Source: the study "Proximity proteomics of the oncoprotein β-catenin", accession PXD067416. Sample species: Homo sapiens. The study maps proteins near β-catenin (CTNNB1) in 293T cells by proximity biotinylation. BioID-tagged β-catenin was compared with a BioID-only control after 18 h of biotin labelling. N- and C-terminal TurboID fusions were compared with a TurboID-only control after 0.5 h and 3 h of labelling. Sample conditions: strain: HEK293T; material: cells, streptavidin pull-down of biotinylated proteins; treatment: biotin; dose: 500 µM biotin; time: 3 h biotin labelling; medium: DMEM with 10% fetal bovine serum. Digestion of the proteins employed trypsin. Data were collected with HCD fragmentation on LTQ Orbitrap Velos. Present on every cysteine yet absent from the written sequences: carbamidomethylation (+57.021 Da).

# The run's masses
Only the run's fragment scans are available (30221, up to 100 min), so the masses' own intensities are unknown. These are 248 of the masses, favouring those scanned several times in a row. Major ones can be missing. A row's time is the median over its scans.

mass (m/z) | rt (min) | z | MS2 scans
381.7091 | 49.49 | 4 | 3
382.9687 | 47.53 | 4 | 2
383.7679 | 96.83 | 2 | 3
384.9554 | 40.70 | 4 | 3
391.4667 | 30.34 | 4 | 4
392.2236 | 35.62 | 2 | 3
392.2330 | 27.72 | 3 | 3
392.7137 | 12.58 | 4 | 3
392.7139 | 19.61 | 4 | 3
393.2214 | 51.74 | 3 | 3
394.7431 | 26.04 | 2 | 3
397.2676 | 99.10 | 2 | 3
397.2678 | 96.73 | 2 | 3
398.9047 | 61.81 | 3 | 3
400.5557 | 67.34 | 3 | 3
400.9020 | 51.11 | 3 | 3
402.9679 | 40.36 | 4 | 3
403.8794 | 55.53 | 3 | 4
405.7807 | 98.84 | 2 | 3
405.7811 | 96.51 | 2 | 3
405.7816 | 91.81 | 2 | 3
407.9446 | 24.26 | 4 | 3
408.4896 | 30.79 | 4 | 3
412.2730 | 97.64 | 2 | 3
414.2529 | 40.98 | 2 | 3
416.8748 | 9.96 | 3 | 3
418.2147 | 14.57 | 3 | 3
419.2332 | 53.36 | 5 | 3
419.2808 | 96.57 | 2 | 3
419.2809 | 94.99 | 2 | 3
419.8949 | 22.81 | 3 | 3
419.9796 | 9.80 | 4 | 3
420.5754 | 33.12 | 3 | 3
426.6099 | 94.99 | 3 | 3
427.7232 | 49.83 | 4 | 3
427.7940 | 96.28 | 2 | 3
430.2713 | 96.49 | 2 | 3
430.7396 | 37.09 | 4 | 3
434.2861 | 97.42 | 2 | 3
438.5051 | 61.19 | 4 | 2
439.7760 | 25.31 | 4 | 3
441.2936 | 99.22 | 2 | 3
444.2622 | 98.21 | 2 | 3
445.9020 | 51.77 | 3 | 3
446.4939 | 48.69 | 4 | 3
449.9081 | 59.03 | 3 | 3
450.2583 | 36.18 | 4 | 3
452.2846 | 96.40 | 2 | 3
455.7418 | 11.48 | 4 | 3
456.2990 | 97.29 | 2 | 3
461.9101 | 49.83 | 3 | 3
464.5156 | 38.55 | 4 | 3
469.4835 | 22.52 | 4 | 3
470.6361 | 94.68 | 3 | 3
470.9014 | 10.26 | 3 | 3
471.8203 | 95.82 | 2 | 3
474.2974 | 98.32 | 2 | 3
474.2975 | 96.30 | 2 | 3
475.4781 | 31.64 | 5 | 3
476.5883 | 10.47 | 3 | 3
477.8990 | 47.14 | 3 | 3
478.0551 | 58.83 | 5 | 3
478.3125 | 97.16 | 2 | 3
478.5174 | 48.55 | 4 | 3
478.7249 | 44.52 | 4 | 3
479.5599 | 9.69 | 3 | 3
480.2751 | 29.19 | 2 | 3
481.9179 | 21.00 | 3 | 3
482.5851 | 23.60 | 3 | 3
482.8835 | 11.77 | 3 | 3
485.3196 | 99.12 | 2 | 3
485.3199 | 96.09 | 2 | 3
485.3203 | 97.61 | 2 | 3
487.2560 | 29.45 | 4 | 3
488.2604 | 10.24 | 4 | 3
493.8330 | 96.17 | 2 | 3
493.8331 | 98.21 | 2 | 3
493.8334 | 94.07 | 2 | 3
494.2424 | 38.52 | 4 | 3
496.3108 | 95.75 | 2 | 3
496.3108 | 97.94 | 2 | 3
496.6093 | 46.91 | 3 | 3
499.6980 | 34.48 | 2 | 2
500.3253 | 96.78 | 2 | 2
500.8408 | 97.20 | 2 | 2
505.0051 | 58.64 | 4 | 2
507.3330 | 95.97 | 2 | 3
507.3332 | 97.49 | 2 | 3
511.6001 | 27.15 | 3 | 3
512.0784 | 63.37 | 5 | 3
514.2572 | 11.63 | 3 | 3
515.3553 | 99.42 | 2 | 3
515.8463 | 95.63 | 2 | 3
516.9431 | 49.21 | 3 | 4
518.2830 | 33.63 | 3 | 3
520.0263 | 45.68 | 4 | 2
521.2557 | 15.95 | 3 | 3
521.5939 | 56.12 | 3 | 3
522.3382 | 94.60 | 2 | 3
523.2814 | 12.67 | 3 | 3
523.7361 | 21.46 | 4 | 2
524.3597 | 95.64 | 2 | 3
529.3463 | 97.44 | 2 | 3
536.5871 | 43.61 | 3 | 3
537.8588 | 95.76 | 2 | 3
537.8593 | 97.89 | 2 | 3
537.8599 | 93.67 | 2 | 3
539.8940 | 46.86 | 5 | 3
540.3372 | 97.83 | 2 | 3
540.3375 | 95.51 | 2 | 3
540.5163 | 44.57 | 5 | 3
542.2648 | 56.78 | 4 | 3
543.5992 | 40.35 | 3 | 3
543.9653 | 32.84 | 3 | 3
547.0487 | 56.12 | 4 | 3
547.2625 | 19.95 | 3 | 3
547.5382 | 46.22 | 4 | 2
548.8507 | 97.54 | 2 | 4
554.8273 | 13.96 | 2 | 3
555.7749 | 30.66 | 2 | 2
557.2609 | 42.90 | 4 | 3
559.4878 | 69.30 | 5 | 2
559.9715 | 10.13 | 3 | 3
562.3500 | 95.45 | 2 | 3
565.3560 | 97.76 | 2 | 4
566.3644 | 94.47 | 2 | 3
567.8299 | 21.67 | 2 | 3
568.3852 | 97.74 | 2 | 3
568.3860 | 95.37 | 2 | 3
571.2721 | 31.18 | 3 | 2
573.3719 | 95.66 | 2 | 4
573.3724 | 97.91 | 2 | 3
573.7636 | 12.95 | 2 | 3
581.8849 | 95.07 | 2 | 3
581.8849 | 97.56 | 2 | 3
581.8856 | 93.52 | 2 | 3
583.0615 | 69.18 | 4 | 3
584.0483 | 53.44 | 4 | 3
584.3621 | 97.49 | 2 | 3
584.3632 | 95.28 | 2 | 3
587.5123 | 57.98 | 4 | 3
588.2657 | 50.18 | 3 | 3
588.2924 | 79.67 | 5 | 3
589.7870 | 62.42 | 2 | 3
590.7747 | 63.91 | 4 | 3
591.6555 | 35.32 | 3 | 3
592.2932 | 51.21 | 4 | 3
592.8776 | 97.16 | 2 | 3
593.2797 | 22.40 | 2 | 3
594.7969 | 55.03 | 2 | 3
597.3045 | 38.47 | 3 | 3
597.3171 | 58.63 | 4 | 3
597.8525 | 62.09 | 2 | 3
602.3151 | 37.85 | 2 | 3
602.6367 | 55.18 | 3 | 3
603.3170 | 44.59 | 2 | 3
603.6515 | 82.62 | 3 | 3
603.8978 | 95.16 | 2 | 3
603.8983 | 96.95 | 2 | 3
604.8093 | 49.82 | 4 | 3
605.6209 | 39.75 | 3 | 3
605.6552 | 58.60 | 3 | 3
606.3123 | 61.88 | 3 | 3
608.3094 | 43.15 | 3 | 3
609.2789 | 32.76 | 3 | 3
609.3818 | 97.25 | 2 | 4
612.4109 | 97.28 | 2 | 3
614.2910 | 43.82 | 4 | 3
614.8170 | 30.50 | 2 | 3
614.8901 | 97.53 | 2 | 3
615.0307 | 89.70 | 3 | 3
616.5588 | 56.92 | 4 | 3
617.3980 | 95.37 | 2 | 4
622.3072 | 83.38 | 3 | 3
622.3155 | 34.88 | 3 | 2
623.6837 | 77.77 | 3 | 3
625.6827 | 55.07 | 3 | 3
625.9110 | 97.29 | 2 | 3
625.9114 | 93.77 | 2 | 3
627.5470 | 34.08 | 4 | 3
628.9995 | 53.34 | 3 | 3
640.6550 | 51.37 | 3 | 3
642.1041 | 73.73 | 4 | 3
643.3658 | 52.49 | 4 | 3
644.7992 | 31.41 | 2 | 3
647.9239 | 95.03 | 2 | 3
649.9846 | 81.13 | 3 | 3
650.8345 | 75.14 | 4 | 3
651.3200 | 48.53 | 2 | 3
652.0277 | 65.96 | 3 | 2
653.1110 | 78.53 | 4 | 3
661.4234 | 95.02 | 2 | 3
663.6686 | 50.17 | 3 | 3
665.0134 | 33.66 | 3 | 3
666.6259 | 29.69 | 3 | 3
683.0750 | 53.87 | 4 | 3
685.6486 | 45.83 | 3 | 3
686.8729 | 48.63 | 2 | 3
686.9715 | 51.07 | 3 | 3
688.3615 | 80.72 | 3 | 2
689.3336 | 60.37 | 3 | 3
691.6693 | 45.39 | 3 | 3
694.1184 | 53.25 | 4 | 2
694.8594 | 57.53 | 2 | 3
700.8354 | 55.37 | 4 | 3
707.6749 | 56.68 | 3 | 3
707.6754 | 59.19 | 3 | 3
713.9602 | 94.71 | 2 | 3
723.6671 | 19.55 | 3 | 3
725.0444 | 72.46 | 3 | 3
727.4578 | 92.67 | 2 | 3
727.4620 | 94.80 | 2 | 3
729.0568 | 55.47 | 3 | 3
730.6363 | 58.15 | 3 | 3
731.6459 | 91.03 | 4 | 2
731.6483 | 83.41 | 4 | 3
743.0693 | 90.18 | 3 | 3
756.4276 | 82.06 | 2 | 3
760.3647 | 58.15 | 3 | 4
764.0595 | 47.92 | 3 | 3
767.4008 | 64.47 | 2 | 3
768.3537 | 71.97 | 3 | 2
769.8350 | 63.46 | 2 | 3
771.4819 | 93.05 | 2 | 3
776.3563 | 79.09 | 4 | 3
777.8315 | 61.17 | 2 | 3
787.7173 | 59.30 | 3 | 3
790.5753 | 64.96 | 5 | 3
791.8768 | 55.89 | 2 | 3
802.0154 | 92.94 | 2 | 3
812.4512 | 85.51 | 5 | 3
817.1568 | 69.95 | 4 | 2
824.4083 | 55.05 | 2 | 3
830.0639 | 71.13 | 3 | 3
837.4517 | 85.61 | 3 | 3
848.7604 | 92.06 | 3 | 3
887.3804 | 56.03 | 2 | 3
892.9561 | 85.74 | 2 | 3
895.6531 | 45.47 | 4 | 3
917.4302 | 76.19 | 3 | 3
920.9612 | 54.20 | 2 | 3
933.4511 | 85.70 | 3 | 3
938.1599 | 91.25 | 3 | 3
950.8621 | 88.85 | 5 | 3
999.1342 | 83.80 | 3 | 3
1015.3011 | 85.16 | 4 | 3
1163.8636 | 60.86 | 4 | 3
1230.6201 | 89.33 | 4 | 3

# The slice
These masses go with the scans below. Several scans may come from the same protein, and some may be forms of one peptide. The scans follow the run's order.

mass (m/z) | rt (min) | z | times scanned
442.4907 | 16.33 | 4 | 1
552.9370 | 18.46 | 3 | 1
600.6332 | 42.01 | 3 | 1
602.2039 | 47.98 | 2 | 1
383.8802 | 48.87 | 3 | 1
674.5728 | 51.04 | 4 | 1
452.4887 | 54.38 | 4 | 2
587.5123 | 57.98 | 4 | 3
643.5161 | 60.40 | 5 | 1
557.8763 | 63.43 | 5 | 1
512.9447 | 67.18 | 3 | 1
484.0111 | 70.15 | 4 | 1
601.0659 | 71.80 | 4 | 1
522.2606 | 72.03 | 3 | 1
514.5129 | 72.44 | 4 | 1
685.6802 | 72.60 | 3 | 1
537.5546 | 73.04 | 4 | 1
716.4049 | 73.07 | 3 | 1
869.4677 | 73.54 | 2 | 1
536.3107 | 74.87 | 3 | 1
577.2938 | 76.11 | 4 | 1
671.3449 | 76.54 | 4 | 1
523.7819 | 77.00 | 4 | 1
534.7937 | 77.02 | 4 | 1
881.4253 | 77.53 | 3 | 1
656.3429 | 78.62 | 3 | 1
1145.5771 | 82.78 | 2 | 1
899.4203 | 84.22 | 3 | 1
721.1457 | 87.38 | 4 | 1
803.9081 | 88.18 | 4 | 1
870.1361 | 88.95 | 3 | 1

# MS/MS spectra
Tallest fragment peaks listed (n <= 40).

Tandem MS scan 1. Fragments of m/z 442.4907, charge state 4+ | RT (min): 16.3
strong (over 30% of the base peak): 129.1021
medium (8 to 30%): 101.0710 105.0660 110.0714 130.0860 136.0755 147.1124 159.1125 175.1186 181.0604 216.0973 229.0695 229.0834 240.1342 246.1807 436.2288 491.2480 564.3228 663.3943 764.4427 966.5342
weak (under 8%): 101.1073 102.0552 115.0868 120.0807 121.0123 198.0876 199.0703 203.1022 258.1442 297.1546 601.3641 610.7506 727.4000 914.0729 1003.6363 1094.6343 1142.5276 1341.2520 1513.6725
Best candidate: VSQQTEKTTTVKFNR (99%)
Protein: Programmed cell death protein 5 (PDCD5, O14737)
Marked peaks: 101.0710 (immonium Q), 175.1186 (y1), 564.3228 (y4), 436.2288 (y3), 966.5342 (y8), 159.1125 (a2), 663.3943 (y5), 764.4427 (y6), 297.1546 (b3-H2O), 102.0552 (immonium E), 1094.6343 (y9), 101.1073 (immonium K), 120.0807 (immonium F)

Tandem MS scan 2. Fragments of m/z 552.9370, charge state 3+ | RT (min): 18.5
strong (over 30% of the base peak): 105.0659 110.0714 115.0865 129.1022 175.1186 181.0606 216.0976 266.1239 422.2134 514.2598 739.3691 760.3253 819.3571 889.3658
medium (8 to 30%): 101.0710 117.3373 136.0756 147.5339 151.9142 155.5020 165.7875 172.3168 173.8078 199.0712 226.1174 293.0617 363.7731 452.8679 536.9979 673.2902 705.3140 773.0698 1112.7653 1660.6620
Best candidate: KGDNVPQVNGENTER (90%)
Protein: SR-related and CTD-associated factor 8 (SCAF8, Q9UPN6)
Marked peaks: 514.2598 (b5), 819.3571 (y7), 175.1186 (y1), 739.3691 (b7), 705.3140 (y6), 101.0710 (immonium Q)

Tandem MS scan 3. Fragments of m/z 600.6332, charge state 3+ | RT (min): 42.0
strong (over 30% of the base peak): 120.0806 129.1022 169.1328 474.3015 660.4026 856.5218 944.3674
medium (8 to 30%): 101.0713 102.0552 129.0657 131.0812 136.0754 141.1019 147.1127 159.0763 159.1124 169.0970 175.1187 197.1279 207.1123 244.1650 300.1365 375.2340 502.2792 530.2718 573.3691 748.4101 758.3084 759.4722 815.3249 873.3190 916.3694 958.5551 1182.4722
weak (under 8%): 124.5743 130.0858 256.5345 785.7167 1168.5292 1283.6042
Best candidate: AGGEDRGDGEPVSVVTVR (99%)
Protein: FH1/FH2 domain-containing protein 1 (FHOD1, Q9Y613)
Marked peaks: 660.4026 (y6), 944.3674 (b10), 169.1328 (int. PV-CO), 474.3015 (y4), 856.5218 (y8), 175.1187 (y1), 197.1279 (int. PV), 375.2340 (y3), 815.3249 (b9), 573.3691 (y5), 916.3694 (a10), 759.4722 (y7), 129.0657 (b2), 102.0552 (immonium E), 758.3084 (b8), 101.0713 (a2)

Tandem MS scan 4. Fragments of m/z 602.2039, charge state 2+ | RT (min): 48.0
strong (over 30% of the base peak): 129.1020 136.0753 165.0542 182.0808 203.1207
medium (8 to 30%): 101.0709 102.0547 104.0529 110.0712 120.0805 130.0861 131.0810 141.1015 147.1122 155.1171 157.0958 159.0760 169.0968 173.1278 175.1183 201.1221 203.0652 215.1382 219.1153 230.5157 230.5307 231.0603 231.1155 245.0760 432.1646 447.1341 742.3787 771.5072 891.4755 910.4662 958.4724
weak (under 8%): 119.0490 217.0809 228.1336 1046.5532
Best candidate: VMDSDEDDDY (60%)
Protein: Programmed cell death protein 5 (PDCD5, O14737), if the peptide is right
Marked peaks: 136.0753 (immonium Y), 182.0808 (y1), 203.1207 (a2), 102.0547 (immonium E), 231.1155 (b2), 104.0529 (immonium M), 447.1341 (int. DSDE)

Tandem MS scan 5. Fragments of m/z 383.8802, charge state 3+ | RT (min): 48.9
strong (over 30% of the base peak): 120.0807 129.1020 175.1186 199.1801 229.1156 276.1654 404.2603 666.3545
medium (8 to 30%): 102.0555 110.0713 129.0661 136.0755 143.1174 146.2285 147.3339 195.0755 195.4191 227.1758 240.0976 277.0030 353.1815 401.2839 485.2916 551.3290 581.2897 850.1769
Best candidate: QELIDFKTR (99%)
Protein: Sorting nexin-6 (SNX6, Q9UNH7)
Marked peaks: 120.0807 (immonium F), 229.1156 (int. ID), 276.1654 (y2), 666.3545 (y5), 404.2603 (y3), 175.1186 (y1), 199.1801 (int. LI-CO), 581.2897 (b5-H2O), 551.3290 (y4), 353.1815 (b3-H2O), 240.0976 (b2-H2O), 102.0555 (immonium E), 227.1758 (int. LI)

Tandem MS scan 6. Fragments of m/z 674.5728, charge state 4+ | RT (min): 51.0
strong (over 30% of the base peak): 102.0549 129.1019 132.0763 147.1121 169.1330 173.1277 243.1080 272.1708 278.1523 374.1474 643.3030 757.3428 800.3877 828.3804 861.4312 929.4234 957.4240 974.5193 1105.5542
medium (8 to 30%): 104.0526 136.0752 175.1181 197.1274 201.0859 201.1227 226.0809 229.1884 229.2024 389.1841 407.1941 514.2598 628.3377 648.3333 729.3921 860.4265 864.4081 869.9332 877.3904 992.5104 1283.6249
Best candidate: LREDENAEPVGTTYQKTDAAVEMK (90%)
Protein: Drebrin (DBN1, Q16643)
Marked peaks: 828.3804 (b7), 102.0549 (immonium E), 957.4240 (b8), 757.3428 (b6), 169.1330 (int. PV-CO), 278.1523 (y2), 129.1019 (y1-H2O), 643.3030 (b5), 800.3877 (a7), 147.1121 (y1), 929.4234 (a8), 869.9332 (y16++), 514.2598 (b4), 864.4081 (y8), 136.0752 (immonium Y), 197.1274 (int. PV), 389.1841 (y3-H2O), 992.5104 (y9), 407.1941 (y3), 648.3333 (y6), 104.0526 (immonium M), 1283.6249 (y11), 201.0859 (int. AE)

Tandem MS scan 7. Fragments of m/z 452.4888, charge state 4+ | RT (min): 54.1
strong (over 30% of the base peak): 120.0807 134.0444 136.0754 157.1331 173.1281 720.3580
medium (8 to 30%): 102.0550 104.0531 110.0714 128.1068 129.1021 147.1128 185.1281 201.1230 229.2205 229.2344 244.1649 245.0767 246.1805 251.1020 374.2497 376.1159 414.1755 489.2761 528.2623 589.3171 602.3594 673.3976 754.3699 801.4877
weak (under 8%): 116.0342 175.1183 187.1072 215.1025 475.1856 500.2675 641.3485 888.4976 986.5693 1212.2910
Best candidate: SLVDYENANKALDKAR (99%)
Protein: Sorting nexin-6 (SNX6, Q9UNH7)
Marked peaks: 173.1281 (a2), 136.0754 (immonium Y), 201.1230 (b2), 102.0550 (immonium E), 673.3976 (y6), 602.3594 (y5), 374.2497 (y3), 801.4877 (y7), 489.2761 (y4), 754.3699 (y13++), 986.5693 (y9), 175.1183 (y1)

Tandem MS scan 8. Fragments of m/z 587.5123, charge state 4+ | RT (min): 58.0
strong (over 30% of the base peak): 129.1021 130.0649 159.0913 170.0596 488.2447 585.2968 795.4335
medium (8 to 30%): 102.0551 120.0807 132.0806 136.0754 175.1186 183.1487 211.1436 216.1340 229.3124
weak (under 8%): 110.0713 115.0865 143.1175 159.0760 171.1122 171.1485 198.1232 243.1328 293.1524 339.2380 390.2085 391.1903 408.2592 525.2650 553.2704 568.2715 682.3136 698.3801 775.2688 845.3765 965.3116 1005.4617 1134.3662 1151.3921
Best candidate: WCDKSDEDDWSKPLPPSER (90%)
Protein: ATP-dependent RNA helicase DDX3X (DDX3X, O00571)
Marked peaks: 159.0913 (immonium W), 585.2968 (y5), 795.4335 (y7), 488.2447 (y4), 175.1186 (y1), 183.1487 (int. PL-CO), 216.1340 (int. KS), 102.0551 (immonium E), 211.1436 (int. PL), 698.3801 (y6), 293.1524 (y5++), 568.2715 (y5-NH3), 198.1232 (int. KS-H2O), 1151.3921 (b9), 1134.3662 (b9-NH3), 339.2380 (int. KPL), 391.1903 (y3), 775.2688 (b6-NH3)

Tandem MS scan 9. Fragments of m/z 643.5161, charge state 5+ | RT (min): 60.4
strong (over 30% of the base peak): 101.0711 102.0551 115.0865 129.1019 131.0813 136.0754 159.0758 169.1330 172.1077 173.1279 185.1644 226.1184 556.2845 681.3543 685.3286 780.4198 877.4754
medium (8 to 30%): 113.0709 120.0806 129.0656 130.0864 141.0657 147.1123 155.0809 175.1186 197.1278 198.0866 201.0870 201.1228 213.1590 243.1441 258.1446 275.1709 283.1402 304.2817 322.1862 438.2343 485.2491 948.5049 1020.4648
Best candidate: ASGAN[Deamidated]YSFHKESGRFQDVGPQAPVGSVYQK picked at isotope +1 (45%); else ASGANYSFHKESGRFQDVGPQAPVGSVYQK picked at isotope +2 (30%); else ASGANYSFHKESGRFQ[Deamidated]DVGPQAPVGSVYQK picked at isotope +1 (10%)
Protein: Drebrin-like protein (DBNL, Q9UJU6)
Marked peaks (best match): 681.3543 (y6), 129.1019 (y1-H2O), 169.1330 (int. PV-CO), 136.0754 (immonium Y), 877.4754 (y8), 131.0813 (a2), 102.0551 (immonium E), 159.0758 (b2), 226.1184 (int. PQ), 780.4198 (y7), 101.0711 (immonium Q), 198.0866 (b3-H2O), 197.1278 (int. PV), 438.2343 (y3), 155.0809 (int. GP), 120.0806 (immonium F), 147.1123 (y1), 283.1402 (int. GPQ), 258.1446 (y2-NH3), 1020.4648 (b19++), 129.0656 (int. GA), 130.0864 (y1-NH3), 275.1709 (y2), 141.0657 (b2-H2O), 948.5049 (y9)

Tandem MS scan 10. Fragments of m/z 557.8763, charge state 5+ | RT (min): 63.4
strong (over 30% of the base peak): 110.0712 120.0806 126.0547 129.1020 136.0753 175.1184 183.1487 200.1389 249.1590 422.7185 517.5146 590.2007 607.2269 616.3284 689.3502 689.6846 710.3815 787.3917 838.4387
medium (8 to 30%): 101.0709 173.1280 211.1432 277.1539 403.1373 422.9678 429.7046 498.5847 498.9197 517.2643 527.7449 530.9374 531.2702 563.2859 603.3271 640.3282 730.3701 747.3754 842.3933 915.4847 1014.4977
Best candidate: ACGNFGIPCELRVTSAHKGPDETLR (90%)
Protein: Bifunctional phosphoribosylaminoimidazole carboxylase/phosphoribosylaminoimidazole succinocarboxamide synthetase (PAICS, P22234)
Marked peaks: 787.3917 (y7), 689.6846 (y18+++ isotope), 110.0712 (immonium H), 590.2007 (b6-NH3), 120.0806 (immonium F), 689.3502 (y18+++), 175.1184 (y1), 607.2269 (b6), 915.4847 (y8), 730.3701 (y6), 403.1373 (b4)

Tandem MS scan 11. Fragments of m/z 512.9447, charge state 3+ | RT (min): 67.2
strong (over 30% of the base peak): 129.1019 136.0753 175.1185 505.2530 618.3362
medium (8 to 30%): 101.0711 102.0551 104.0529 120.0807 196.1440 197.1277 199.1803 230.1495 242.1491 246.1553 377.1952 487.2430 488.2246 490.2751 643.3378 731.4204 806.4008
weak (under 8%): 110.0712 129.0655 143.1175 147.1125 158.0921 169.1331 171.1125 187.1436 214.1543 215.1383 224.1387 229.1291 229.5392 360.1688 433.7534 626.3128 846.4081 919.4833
Best candidate: TKAVENYLIQMAR (98%)
Protein: Programmed cell death protein 5 (PDCD5, O14737)
Marked peaks: 136.0753 (immonium Y), 618.3362 (y5), 505.2530 (y4), 175.1185 (y1), 377.1952 (y3), 731.4204 (y6), 806.4008 (b7), 643.3378 (b6), 246.1553 (y2), 487.2430 (y4-H2O), 488.2246 (y4-NH3), 102.0551 (immonium E), 104.0529 (immonium M), 242.1491 (int. IQ), 101.0711 (immonium Q), 230.1495 (b2), 626.3128 (b6-NH3), 919.4833 (b8), 158.0921 (y1-NH3), 143.1175 (int. AV-CO), 229.1291 (y2-NH3), 171.1125 (int. AV), 360.1688 (y3-NH3), 214.1543 (int. IQ-CO)

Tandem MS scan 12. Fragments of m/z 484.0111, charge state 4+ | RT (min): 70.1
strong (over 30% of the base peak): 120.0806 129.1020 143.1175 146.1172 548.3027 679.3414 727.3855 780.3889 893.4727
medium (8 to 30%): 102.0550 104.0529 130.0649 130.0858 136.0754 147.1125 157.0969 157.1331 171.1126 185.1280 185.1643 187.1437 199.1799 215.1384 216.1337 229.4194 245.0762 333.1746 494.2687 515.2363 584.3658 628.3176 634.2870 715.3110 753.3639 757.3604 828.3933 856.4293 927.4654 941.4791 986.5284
Best candidate: VIRGWDEALLTMSKGEK (99%)
Protein: Peptidyl-prolyl cis-trans isomerase FKBP3 (FKBP3, Q00688)
Marked peaks: 780.3889 (y7), 129.1020 (y1-H2O), 727.3855 (b6), 893.4727 (y8), 548.3027 (y5), 679.3414 (y6), 102.0550 (immonium E), 185.1643 (a2), 856.4293 (b7), 147.1125 (y1), 333.1746 (y3), 927.4654 (b8), 104.0529 (immonium M), 130.0858 (y1-NH3), 515.2363 (int. RGWD)

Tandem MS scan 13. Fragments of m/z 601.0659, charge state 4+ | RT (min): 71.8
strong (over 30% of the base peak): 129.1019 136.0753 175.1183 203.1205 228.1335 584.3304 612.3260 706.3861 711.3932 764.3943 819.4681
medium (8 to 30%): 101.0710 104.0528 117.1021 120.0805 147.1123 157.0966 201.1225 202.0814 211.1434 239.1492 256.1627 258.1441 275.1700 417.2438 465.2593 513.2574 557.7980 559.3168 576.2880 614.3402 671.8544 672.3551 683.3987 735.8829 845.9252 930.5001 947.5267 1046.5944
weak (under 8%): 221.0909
Best candidate: VRPCVVYGGADIGQQIRDLER (99%)
Protein: ATP-dependent RNA helicase DDX3X (DDX3X, O00571) (or a close relative)
Marked peaks: 136.0753 (immonium Y), 711.3932 (b6), 612.3260 (b5), 175.1183 (y1), 764.3943 (y14++), 584.3304 (a5), 845.9252 (y15++), 513.2574 (b4), 614.3402 (y10++), 683.3987 (a6), 417.2438 (y3), 557.7980 (y9++), 735.8829 (y13++), 239.1492 (b2-NH3), 672.3551 (y11++ isotope), 671.8544 (y11++), 120.0805 (b2-NH3++), 101.0710 (immonium Q), 465.2593 (y7++), 221.0909 (int. YG)

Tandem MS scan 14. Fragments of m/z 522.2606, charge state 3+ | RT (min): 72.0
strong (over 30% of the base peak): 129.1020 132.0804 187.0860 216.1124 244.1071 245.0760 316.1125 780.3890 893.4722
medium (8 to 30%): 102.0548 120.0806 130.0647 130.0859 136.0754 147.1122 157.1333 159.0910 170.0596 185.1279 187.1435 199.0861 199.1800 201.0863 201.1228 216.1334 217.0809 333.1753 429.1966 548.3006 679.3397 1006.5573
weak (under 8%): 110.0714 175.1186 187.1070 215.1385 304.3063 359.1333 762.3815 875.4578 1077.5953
Compared with scan 12, this peptide measures about 368.26 Da lighter. Shared peaks include scan 12's y1, y3, y5, y6, y7 and y8. Moved by the same mass: scan 12's b6 to 359.1333 (b3 here).
Best candidate: GWDEALLTMSKGEK (99%)
Protein: Peptidyl-prolyl cis-trans isomerase FKBP3 (FKBP3, Q00688)
Marked peaks: 216.1124 (a2), 316.1125 (int. DEA), 780.3890 (y7), 245.0760 (int. DE), 244.1071 (b2), 893.4722 (y8), 129.1020 (y1-H2O), 679.3397 (y6), 217.0809 (int. DE-CO), 548.3006 (y5), 147.1122 (y1), 1006.5573 (y9), 159.0910 (immonium W), 102.0548 (immonium E), 429.1966 (int. DEAL), 216.1334 (int. SK), 333.1753 (y3), 157.1333 (int. AL-CO), 130.0859 (y1-NH3), 201.0863 (int. EA), 187.1435 (int. LT-CO), 185.1279 (int. AL), 1077.5953 (y10), 359.1333 (b3), 875.4578 (y8-H2O), 215.1385 (int. LT), 762.3815 (y7-H2O)

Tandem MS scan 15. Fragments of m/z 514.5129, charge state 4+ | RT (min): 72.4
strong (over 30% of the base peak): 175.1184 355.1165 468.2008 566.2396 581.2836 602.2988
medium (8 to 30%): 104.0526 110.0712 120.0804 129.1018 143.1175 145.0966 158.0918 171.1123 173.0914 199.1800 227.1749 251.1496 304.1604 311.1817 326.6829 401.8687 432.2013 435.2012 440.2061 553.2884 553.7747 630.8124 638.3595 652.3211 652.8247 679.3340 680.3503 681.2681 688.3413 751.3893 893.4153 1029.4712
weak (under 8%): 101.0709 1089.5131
Best candidate: GCHLLVATPGRLVDMMER (99%)
Protein: ATP-dependent RNA helicase DDX3X (DDX3X, O00571) (or a close relative)
Marked peaks: 602.2988 (y10++), 566.2396 (y4), 175.1184 (y1), 468.2008 (b4), 581.2836 (b5), 355.1165 (b3), 110.0712 (immonium H), 638.3595 (int. PGRLVD), 680.3503 (b6), 435.2012 (y3), 104.0526 (immonium M), 681.2681 (y5), 679.3340 (y12-H2O++), 751.3893 (b7), 199.1800 (int. LL-CO), 251.1496 (int. HL), 688.3413 (y12++), 652.8247 (y11++), 145.0966 (int. AT-CO), 401.8687 (y10+++), 173.0914 (int. AT), 893.4153 (y7), 143.1175 (int. VA-CO), 553.2884 (a5), 304.1604 (y2), 227.1749 (int. LL), 440.2061 (a4), 553.7747 (y9++), 311.1817 (int. PGR), 158.0918 (y1-NH3), 171.1123 (int. VA), 1089.5131 (y9-NH3)

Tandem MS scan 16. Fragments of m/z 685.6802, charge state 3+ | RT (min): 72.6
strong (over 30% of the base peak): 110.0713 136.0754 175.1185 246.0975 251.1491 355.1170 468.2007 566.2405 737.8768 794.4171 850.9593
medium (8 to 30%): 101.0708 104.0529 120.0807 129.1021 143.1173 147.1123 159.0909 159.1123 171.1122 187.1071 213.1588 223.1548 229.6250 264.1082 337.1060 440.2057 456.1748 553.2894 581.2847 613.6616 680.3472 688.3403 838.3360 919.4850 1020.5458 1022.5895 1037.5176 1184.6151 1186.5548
The same neutral mass as scan 15, in a different charge state and at about the same time. The peaks in common include scan 15's b3, b4, b5, b6, y1, y4 and y12++.
Best candidate: GCHLLVATPGRLVDMMER (90%)
Protein: ATP-dependent RNA helicase DDX3X (DDX3X, O00571) (or a close relative)
Marked peaks: 110.0713 (immonium H), 355.1170 (b3), 794.4171 (y14++), 566.2405 (y4), 850.9593 (y15++), 468.2007 (b4), 175.1185 (y1), 737.8768 (y13++), 251.1491 (int. HL), 223.1548 (int. HL-CO), 688.3403 (y12++), 440.2057 (a4), 581.2847 (b5), 337.1060 (b3-H2O), 680.3472 (b6), 919.4850 (y16++), 213.1588 (int. LV), 143.1173 (int. VA-CO), 104.0529 (immonium M), 553.2894 (a5), 171.1122 (int. VA)

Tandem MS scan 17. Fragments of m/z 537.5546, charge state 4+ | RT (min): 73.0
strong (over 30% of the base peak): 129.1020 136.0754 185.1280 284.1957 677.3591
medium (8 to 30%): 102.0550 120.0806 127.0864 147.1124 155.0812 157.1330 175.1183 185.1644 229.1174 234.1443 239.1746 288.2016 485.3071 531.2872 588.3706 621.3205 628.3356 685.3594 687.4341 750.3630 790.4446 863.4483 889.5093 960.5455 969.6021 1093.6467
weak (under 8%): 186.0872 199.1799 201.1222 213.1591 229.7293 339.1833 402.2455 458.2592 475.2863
Best candidate: TKEVYELLDSPGKVLLQSK (99%)
Protein: Bifunctional phosphoribosylaminoimidazole carboxylase/phosphoribosylaminoimidazole succinocarboxamide synthetase (PAICS, P22234)
Marked peaks: 129.1020 (y1-H2O), 136.0754 (immonium Y), 750.3630 (b6), 969.6021 (y9), 102.0550 (immonium E), 234.1443 (y2), 687.4341 (y6), 621.3205 (b5), 485.3071 (y9++), 147.1124 (y1), 588.3706 (y5), 863.4483 (b7), 458.2592 (b4), 475.2863 (y4)
Likely co-fragmented peptide: LAVLPYELR (2+, m/z 537.32): 175.1183 (y1), 185.1280 (b2), 284.1957 (b3), 288.2016 (y2), 677.3591 (y5), 790.4446 (y6), 889.5093 (y7), 960.5455 (y8)

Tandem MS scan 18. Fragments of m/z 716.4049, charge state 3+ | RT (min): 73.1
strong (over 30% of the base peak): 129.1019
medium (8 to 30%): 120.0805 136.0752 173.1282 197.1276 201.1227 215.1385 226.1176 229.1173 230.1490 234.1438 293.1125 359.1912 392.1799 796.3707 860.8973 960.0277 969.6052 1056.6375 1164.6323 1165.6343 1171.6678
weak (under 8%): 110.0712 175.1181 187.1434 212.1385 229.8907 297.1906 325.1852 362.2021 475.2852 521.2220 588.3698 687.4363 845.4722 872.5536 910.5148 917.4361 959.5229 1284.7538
Same neutral mass as scan 17, at another charge and at about the same time. Shared peaks include scan 17's y2, y4, y5, y6 and y9.
Best candidate: TKEVYELLDSPGKVLLQSK (99%)
Protein: Bifunctional phosphoribosylaminoimidazole carboxylase/phosphoribosylaminoimidazole succinocarboxamide synthetase (PAICS, P22234)
Marked peaks: 129.1019 (y1-H2O), 230.1490 (b2), 969.6052 (y9), 1171.6678 (y11), 136.0752 (immonium Y), 234.1438 (y2), 359.1912 (b3), 1056.6375 (y10), 392.1799 (int. EVY), 960.0277 (y17++ isotope), 1284.7538 (y12), 845.4722 (y15++), 362.2021 (y3), 475.2852 (y4), 212.1385 (b2-H2O), 588.3698 (y5), 521.2220 (int. EVYE), 959.5229 (y17++), 687.4363 (y6), 872.5536 (y8)

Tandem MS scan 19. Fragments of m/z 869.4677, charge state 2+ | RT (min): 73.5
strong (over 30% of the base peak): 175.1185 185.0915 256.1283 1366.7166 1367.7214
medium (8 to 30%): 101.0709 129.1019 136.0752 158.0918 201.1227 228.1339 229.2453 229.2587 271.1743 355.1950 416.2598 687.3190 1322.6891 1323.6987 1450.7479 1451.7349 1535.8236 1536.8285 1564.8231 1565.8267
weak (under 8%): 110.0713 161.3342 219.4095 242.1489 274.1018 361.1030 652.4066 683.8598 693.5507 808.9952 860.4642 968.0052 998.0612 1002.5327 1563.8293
Best candidate: [Acetyl]-AAAVPQRAWTVEQLR (90%)
Protein: Peptidyl-prolyl cis-trans isomerase FKBP3 (FKBP3, Q00688)
Marked peaks: 256.1283 (b3), 1367.7214 (y11-NH3 isotope), 175.1185 (y1), 1366.7166 (y11-NH3), 185.0915 (b2), 416.2598 (y3), 355.1950 (b4), 1323.6987 (b12 isotope), 228.1339 (a3), 1322.6891 (b12), 1536.8285 (y13-NH3), 271.1743 (y2-NH3), 201.1227 (int. TV), 158.0918 (y1-NH3), 101.0709 (immonium Q), 1565.8267 (b14 2nd isotope), 1564.8231 (b14 isotope), 1535.8236 (a14), 1450.7479 (b13), 1563.8293 (b14), 1002.5327 (y8), 683.8598 (y11-NH3++), 860.4642 (precursor-H2O++), 242.1489 (int. QL)

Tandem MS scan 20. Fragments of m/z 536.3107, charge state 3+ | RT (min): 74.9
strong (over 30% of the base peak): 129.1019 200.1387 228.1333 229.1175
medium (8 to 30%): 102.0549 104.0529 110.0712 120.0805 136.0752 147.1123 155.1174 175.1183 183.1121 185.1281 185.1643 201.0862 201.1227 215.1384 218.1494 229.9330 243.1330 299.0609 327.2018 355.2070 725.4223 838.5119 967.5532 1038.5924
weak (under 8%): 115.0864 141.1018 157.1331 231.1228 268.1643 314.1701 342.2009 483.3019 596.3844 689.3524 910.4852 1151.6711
Best candidate: NLVELAELELKHAK (99%)
Protein: Sorting nexin-6 (SNX6, Q9UNH7)
Marked peaks: 200.1387 (a2), 229.1175 (int. VE), 129.1019 (y1-H2O), 228.1333 (b2), 838.5119 (y7), 201.1227 (y2-NH3), 215.1384 (int. EL-CO), 355.2070 (y3), 1038.5924 (y9), 967.5532 (y8), 102.0549 (immonium E), 243.1330 (int. EL), 725.4223 (y6), 201.0862 (int. AE), 147.1123 (y1), 218.1494 (y2), 110.0712 (immonium H), 327.2018 (b3), 185.1281 (int. LA), 483.3019 (y4), 314.1701 (int. ELA), 596.3844 (y5), 342.2009 (int. LVE), 1151.6711 (y10), 157.1331 (int. LA-CO)

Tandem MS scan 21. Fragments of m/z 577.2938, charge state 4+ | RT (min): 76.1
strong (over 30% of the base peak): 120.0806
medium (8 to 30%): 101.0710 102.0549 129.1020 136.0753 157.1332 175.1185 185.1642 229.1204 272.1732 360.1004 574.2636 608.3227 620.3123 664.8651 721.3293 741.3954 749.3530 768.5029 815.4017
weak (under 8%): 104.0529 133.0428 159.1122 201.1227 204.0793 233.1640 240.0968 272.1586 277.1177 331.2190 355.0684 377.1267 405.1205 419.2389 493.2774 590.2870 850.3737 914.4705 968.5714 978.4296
Best candidate: CAKVDFEQLTENLGQLERR (90%)
Protein: FH1/FH2 domain-containing protein 1 (FHOD1, Q9Y613)
Marked peaks: 120.0806 (immonium F), 102.0549 (immonium E), 175.1185 (y1), 101.0710 (immonium Q), 721.3293 (b6), 664.8651 (y11++), 574.2636 (b5), 608.3227 (y10++), 741.3954 (y6-NH3), 850.3737 (b7), 277.1177 (int. FE), 331.2190 (y2), 204.0793 (a2), 978.4296 (b8), 133.0428 (a1), 493.2774 (y8++)

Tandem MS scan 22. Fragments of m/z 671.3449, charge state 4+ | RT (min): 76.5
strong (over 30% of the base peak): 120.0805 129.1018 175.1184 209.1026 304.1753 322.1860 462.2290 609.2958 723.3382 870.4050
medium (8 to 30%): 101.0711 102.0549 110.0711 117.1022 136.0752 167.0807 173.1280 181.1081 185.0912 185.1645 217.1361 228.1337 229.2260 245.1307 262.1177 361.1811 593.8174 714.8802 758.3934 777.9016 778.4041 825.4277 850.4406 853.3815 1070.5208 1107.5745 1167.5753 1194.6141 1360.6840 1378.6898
Best candidate: HAIPSAERGPGLLESPSIFNFTADR (99%)
Protein: La-related protein 4B (LARP4B, Q92615)
Marked peaks: 120.0805 (immonium F), 209.1026 (b2), 322.1860 (b3), 870.4050 (y7), 304.1753 (b3-H2O), 723.3382 (y6), 609.2958 (y5), 175.1184 (y1), 462.2290 (y4), 110.0711 (immonium H), 102.0549 (immonium E), 185.0912 (int. PS), 361.1811 (y3), 181.1081 (a2), 593.8174 (b12++), 850.4406 (b17++), 1167.5753 (y10), 758.3934 (b15++), 167.0807 (int. PS-H2O), 1070.5208 (y9), 853.3815 (y7-NH3), 262.1177 (int. FN), 714.8802 (b14++), 825.4277 (y23+++)

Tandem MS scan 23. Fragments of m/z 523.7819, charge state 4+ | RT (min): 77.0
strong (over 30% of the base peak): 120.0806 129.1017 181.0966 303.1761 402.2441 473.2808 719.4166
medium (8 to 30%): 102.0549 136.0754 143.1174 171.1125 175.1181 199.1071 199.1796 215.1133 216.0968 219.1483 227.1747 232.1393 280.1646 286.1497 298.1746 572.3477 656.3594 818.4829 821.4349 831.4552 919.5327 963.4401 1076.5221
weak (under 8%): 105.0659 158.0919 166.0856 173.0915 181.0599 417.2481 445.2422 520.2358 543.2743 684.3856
Best candidate: IKAEYEGDGIPTVFVAVAGR (98%)
Protein: Bifunctional phosphoribosylaminoimidazole carboxylase/phosphoribosylaminoimidazole succinocarboxamide synthetase (PAICS, P22234)
Marked peaks: 120.0806 (immonium F), 473.2808 (y5), 181.0966 (int. PT-H2O), 303.1761 (y3), 402.2441 (y4), 719.4166 (y7), 572.3477 (y6), 963.4401 (b9), 171.1125 (int. GI), 175.1181 (y1), 136.0754 (immonium Y), 199.1071 (int. PT), 818.4829 (y8), 143.1174 (int. GI-CO), 280.1646 (int. PTV-H2O), 1076.5221 (b10), 102.0549 (immonium E), 298.1746 (int. PTV), 232.1393 (y2), 286.1497 (y3-NH3), 919.5327 (y9), 215.1133 (y2-NH3), 417.2481 (int. VFVA), 158.0919 (y1-NH3), 445.2422 (int. PTVF)

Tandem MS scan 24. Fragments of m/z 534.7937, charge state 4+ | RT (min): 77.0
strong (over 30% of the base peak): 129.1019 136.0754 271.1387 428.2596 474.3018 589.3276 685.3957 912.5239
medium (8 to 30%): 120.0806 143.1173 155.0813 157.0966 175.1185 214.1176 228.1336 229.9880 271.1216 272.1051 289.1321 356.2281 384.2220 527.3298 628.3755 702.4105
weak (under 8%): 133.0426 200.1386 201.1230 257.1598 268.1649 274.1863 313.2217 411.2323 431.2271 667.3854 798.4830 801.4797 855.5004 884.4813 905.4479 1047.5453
Best candidate: CKPEYKVPGLYVIDSIVR (90%)
Protein: SR-related and CTD-associated factor 8 (SCAF8, Q9UPN6) (or a close relative)
Marked peaks: 589.3276 (y5), 136.0754 (immonium Y), 474.3018 (y4), 702.4105 (y6), 175.1185 (y1), 155.0813 (int. PG), 289.1321 (b2), 271.1216 (b2-H2O), 272.1051 (b2-NH3), 268.1649 (int. PGL), 133.0426 (a1), 801.4797 (y7), 201.1230 (int. SI), 431.2271 (int. PGLY), 257.1598 (y2-NH3), 905.4479 (b7), 274.1863 (y2)

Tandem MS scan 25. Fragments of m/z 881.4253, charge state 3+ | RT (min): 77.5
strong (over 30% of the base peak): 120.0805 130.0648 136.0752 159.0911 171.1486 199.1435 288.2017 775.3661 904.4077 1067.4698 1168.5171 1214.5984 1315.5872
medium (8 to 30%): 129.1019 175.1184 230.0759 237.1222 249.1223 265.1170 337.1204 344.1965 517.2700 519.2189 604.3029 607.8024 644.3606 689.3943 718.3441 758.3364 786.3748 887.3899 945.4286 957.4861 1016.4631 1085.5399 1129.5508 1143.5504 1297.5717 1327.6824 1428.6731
Best candidate: VVTEKSPTDWALFTYEGNSNDIR (99%)
Protein: Drebrin-like protein (DBNL, Q9UJU6)
Marked peaks: 775.3661 (y7), 288.2017 (y2), 1067.4698 (y9), 904.4077 (y8), 1168.5171 (y10), 120.0805 (immonium F), 159.0911 (immonium W), 171.1486 (a2), 199.1435 (b2), 136.0752 (immonium Y), 1315.5872 (y11), 1214.5984 (b11), 175.1184 (y1), 957.4861 (b9), 237.1222 (int. TY-CO), 718.3441 (y6), 604.3029 (y5), 607.8024 (b11++), 265.1170 (int. TY), 1297.5717 (y11-H2O), 1327.6824 (b12), 249.1223 (int. FT), 230.0759 (int. ND), 758.3364 (y7-NH3), 1428.6731 (y12), 644.3606 (b6), 517.2700 (y4)

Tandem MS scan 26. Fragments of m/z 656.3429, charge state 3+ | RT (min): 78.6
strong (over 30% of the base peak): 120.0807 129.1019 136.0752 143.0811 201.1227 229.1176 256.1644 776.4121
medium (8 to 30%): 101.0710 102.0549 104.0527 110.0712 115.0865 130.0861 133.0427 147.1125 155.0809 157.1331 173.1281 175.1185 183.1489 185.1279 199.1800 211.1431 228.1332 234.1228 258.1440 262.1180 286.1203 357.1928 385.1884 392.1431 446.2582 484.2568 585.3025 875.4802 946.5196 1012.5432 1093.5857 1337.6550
Best candidate: AALLNFDEFAVSKDGIEK (99%)
Protein: FH1/FH2 domain-containing protein 1 (FHOD1, Q9Y613)
Marked peaks: 129.1019 (y1-H2O), 120.0807 (immonium F), 256.1644 (b3), 143.0811 (b2), 776.4121 (y7), 258.1440 (y2-H2O), 115.0865 (a2), 147.1125 (y1), 946.5196 (y9), 102.0549 (immonium E), 875.4802 (y8), 1093.5857 (y10), 446.2582 (y4), 1337.6550 (y12), 392.1431 (int. FDE), 130.0861 (y1-NH3)

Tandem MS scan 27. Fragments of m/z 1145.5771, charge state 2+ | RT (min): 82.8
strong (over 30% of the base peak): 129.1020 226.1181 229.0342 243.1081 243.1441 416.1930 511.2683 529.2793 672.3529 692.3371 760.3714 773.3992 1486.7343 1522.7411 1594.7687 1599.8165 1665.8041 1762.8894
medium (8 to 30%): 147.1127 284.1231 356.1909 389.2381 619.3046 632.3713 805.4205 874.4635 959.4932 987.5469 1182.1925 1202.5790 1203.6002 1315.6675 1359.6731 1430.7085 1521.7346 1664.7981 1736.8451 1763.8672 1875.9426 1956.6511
Best candidate: KDSQRDAGGSVTIQEESIIEK (60%)
Protein: Cilia- and flagella-associated protein 44 (CFAP44, Q96MT7), if the peptide is right
Marked peaks: 129.1020 (y1-H2O), 226.1181 (b2-H2O), 1202.5790 (b12), 389.2381 (y3), 147.1127 (y1), 1315.6675 (b13)

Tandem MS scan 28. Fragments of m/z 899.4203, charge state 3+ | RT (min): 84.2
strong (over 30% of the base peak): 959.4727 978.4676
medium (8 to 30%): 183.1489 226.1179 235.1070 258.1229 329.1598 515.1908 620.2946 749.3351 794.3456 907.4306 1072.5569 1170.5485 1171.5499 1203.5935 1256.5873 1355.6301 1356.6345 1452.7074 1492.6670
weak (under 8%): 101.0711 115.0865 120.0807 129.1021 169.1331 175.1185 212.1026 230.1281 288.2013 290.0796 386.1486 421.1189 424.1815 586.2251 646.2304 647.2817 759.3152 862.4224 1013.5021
Best candidate: KCGETAFIAPQCEMIPIEWVCR picked at isotope +1 (85%)
Protein: Bifunctional phosphoribosylaminoimidazole carboxylase/phosphoribosylaminoimidazole succinocarboxamide synthetase (PAICS, P22234)
Marked peaks: 959.4727 (y7), 978.4676 (b9), 226.1179 (int. PQ), 907.4306 (b8), 515.1908 (int. PQCE), 620.2946 (y4), 749.3351 (y5), 794.3456 (b7), 1072.5569 (y8), 646.2304 (int. PQCEM), 386.1486 (int. PQC), 120.0807 (immonium F), 421.1189 (int. CEM), 759.3152 (int. PQCEMI), 175.1185 (y1), 647.2817 (b6), 101.0711 (immonium Q), 290.0796 (int. CE), 862.4224 (y6)

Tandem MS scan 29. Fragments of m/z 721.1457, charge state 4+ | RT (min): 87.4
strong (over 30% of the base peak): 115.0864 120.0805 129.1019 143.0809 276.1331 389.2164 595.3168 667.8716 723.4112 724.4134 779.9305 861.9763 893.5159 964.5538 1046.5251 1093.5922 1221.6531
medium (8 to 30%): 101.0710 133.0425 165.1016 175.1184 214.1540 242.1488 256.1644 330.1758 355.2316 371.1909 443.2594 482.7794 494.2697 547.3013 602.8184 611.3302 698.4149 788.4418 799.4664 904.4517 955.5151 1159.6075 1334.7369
Best candidate: AAISNKITSCIFQLLQEAGIKTAFTR (99%)
Protein: Bifunctional phosphoribosylaminoimidazole carboxylase/phosphoribosylaminoimidazole succinocarboxamide synthetase (PAICS, P22234)
Marked peaks: 120.0805 (immonium F), 667.8716 (y12++), 1093.5922 (y10), 724.4134 (y13++), 893.5159 (y8), 276.1331 (int. FQ), 964.5538 (y9), 595.3168 (y5), 1221.6531 (y11), 723.4112 (y6), 861.9763 (y15++), 115.0864 (a2), 143.0809 (b2), 1046.5251 (b10), 389.2164 (int. IFQ), 779.9305 (y14-NH3++), 788.4418 (y14++), 242.1488 (int. QL), 698.4149 (b7), 1334.7369 (y12), 611.3302 (y11++), 133.0425 (immonium C(cam)), 101.0710 (immonium Q), 602.8184 (y11-NH3++), 1159.6075 (b11), 443.2594 (int. ISNK), 256.1644 (b3), 494.2697 (y4), 482.7794 (y9++), 799.4664 (b8), 547.3013 (y10++), 175.1184 (y1), 214.1540 (int. QL-CO), 355.2316 (int. QLL), 371.1909 (int. LQE), 330.1758 (int. SNK)

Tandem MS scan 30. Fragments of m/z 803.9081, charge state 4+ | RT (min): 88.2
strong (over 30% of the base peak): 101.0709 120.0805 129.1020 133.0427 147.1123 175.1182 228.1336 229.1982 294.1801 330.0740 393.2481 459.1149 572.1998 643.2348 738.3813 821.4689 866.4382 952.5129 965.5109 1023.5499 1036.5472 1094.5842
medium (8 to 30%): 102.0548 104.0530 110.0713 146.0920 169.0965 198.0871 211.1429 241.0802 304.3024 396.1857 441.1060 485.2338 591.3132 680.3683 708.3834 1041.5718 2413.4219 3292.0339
Best candidate: HLEEHVDVLMTSNIVQCLAAMLDTVVFK (90%)
Protein: 26S proteasome non-ATPase regulatory subunit 14 (PSMD14, O00487)
Marked peaks: 120.0805 (immonium F), 147.1123 (y1), 1023.5499 (y9), 294.1801 (y2), 1094.5842 (y10), 101.0709 (immonium Q), 952.5129 (y8), 129.1020 (y1-H2O), 133.0427 (immonium C(cam)), 821.4689 (y7), 393.2481 (y3), 104.0530 (immonium M), 110.0713 (immonium H), 708.3834 (y6), 102.0548 (immonium E)

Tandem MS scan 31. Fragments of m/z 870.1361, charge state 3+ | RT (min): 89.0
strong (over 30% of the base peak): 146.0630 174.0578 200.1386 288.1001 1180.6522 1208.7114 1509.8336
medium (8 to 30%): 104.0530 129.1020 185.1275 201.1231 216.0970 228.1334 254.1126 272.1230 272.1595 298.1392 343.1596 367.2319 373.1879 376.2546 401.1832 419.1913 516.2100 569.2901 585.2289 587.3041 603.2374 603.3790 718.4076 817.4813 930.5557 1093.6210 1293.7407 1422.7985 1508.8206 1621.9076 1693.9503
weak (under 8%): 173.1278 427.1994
Best candidate: [Acetyl]-MNLDSLSLALSQISYLVDNLTKK (99%)
Protein: CCR4-NOT transcription complex subunit 1 (CNOT1, A5YKK6)
Marked peaks: 288.1001 (b2), 174.0578 (b1), 1180.6522 (y10), 146.0630 (a1), 200.1386 (int. NL-CO), 1509.8336 (y13 isotope), 1293.7407 (y11), 401.1832 (b3), 228.1334 (int. NL), 1508.8206 (y13), 718.4076 (y6), 817.4813 (y7), 603.3790 (y5), 201.1231 (int. SL), 373.1879 (a3), 343.1596 (int. NLD), 272.1595 (int. SLA), 1093.6210 (y9), 930.5557 (y8), 104.0530 (immonium M), 1621.9076 (y14), 585.2289 (b5-H2O), 185.1275 (int. LA), 129.1020 (y1-H2O), 216.0970 (int. SQ), 603.2374 (b5), 516.2100 (b4), 376.2546 (y3), 173.1278 (int. SL-CO)

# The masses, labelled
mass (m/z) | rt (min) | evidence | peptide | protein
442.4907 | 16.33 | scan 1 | VSQQTEKTTTVKFNR | PDCD5
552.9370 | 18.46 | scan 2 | KGDNVPQVNGENTER | SCAF8
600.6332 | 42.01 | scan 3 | AGGEDRGDGEPVSVVTVR | FHOD1
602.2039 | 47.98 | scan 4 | VMDSDEDDDY (uncertain) | PDCD5, if the peptide is right
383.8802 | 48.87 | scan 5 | QELIDFKTR | SNX6
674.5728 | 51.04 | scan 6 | LREDENAEPVGTTYQKTDAAVEMK | DBN1
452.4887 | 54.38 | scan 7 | SLVDYENANKALDKAR | SNX6
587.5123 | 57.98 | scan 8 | WCDKSDEDDWSKPLPPSER | DDX3X
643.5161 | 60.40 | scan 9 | ASGAN[Deamidated]YSFHKESGRFQDVGPQAPVGSVYQK picked at isotope +1 (uncertain) | DBNL
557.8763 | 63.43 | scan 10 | ACGNFGIPCELRVTSAHKGPDETLR | PAICS
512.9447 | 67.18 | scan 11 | TKAVENYLIQMAR | PDCD5
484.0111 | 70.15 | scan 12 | VIRGWDEALLTMSKGEK | FKBP3
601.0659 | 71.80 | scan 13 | VRPCVVYGGADIGQQIRDLER | DDX3X (or a close relative)
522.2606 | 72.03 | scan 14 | GWDEALLTMSKGEK | FKBP3
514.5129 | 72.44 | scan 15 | GCHLLVATPGRLVDMMER | DDX3X (or a close relative)
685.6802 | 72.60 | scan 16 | GCHLLVATPGRLVDMMER | DDX3X (or a close relative)
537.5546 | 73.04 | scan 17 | TKEVYELLDSPGKVLLQSK | PAICS
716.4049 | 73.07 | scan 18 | TKEVYELLDSPGKVLLQSK | PAICS
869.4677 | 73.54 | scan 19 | [Acetyl]-AAAVPQRAWTVEQLR | FKBP3
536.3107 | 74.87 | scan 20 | NLVELAELELKHAK | SNX6
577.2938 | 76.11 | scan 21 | CAKVDFEQLTENLGQLERR | FHOD1
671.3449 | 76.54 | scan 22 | HAIPSAERGPGLLESPSIFNFTADR | LARP4B
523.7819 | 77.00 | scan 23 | IKAEYEGDGIPTVFVAVAGR | PAICS
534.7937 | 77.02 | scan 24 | CKPEYKVPGLYVIDSIVR | SCAF8 (or a close relative)
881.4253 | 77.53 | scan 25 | VVTEKSPTDWALFTYEGNSNDIR | DBNL
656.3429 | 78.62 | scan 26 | AALLNFDEFAVSKDGIEK | FHOD1
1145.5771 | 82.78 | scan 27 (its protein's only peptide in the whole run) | KDSQRDAGGSVTIQEESIIEK (uncertain) | CFAP44, if the peptide is right (rests on one peptide)
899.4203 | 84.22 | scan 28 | KCGETAFIAPQCEMIPIEWVCR picked at isotope +1 | PAICS
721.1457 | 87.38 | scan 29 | AAISNKITSCIFQLLQEAGIKTAFTR | PAICS
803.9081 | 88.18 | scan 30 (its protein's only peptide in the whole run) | HLEEHVDVLMTSNIVQCLAAMLDTVVFK | PSMD14 (rests on one peptide)
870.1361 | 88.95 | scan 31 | [Acetyl]-MNLDSLSLALSQISYLVDNLTKK | CNOT1

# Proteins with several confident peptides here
- Scans 1 and 11: 2 peptides of Programmed cell death protein 5 (PDCD5, O14737). These scans cover residues 67-79 and 99-113 of its 125 residues. Scan 4 may belong here too.
- Scans 2 and 24: 2 peptides of SR-related and CTD-associated factor 8 (SCAF8, Q9UPN6). These scans cover residues 54-71 and 1207-1221 of its 1271 residues. 1 of the peptides could also come from a close relative.
- Scans 3, 21 and 26: 3 peptides of FH1/FH2 domain-containing protein 1 (FHOD1, Q9Y613). These scans cover residues 2-19, 718-735 and 887-905 of its 1164 residues.
- Scans 5, 7 and 20: 3 peptides of Sorting nexin-6 (SNX6, Q9UNH7). These scans cover residues 316-331, 360-368 and 376-389 of its 406 residues.
- Scans 8, 13, 15 and 16: 3 peptides of ATP-dependent RNA helicase DDX3X (DDX3X, O00571). These scans cover residues 127-145 and 295-333 of its 662 residues. 2 of the peptides could also come from a close relative.
- Scans 9 and 25: 2 peptides of Drebrin-like protein (DBNL, Q9UJU6). These scans cover residues 19-41 and 135-164 of its 430 residues.
- Scans 10, 17, 18, 23, 28 and 29: 5 peptides of Bifunctional phosphoribosylaminoimidazole carboxylase/phosphoribosylaminoimidazole succinocarboxamide synthetase (PAICS, P22234). These scans cover residues 18-36, 54-101 and 287-331 of its 425 residues.
- Scans 12, 14 and 19: 3 peptides of Peptidyl-prolyl cis-trans isomerase FKBP3 (FKBP3, Q00688). These scans cover residues 2-16 and 171-187 of its 224 residues.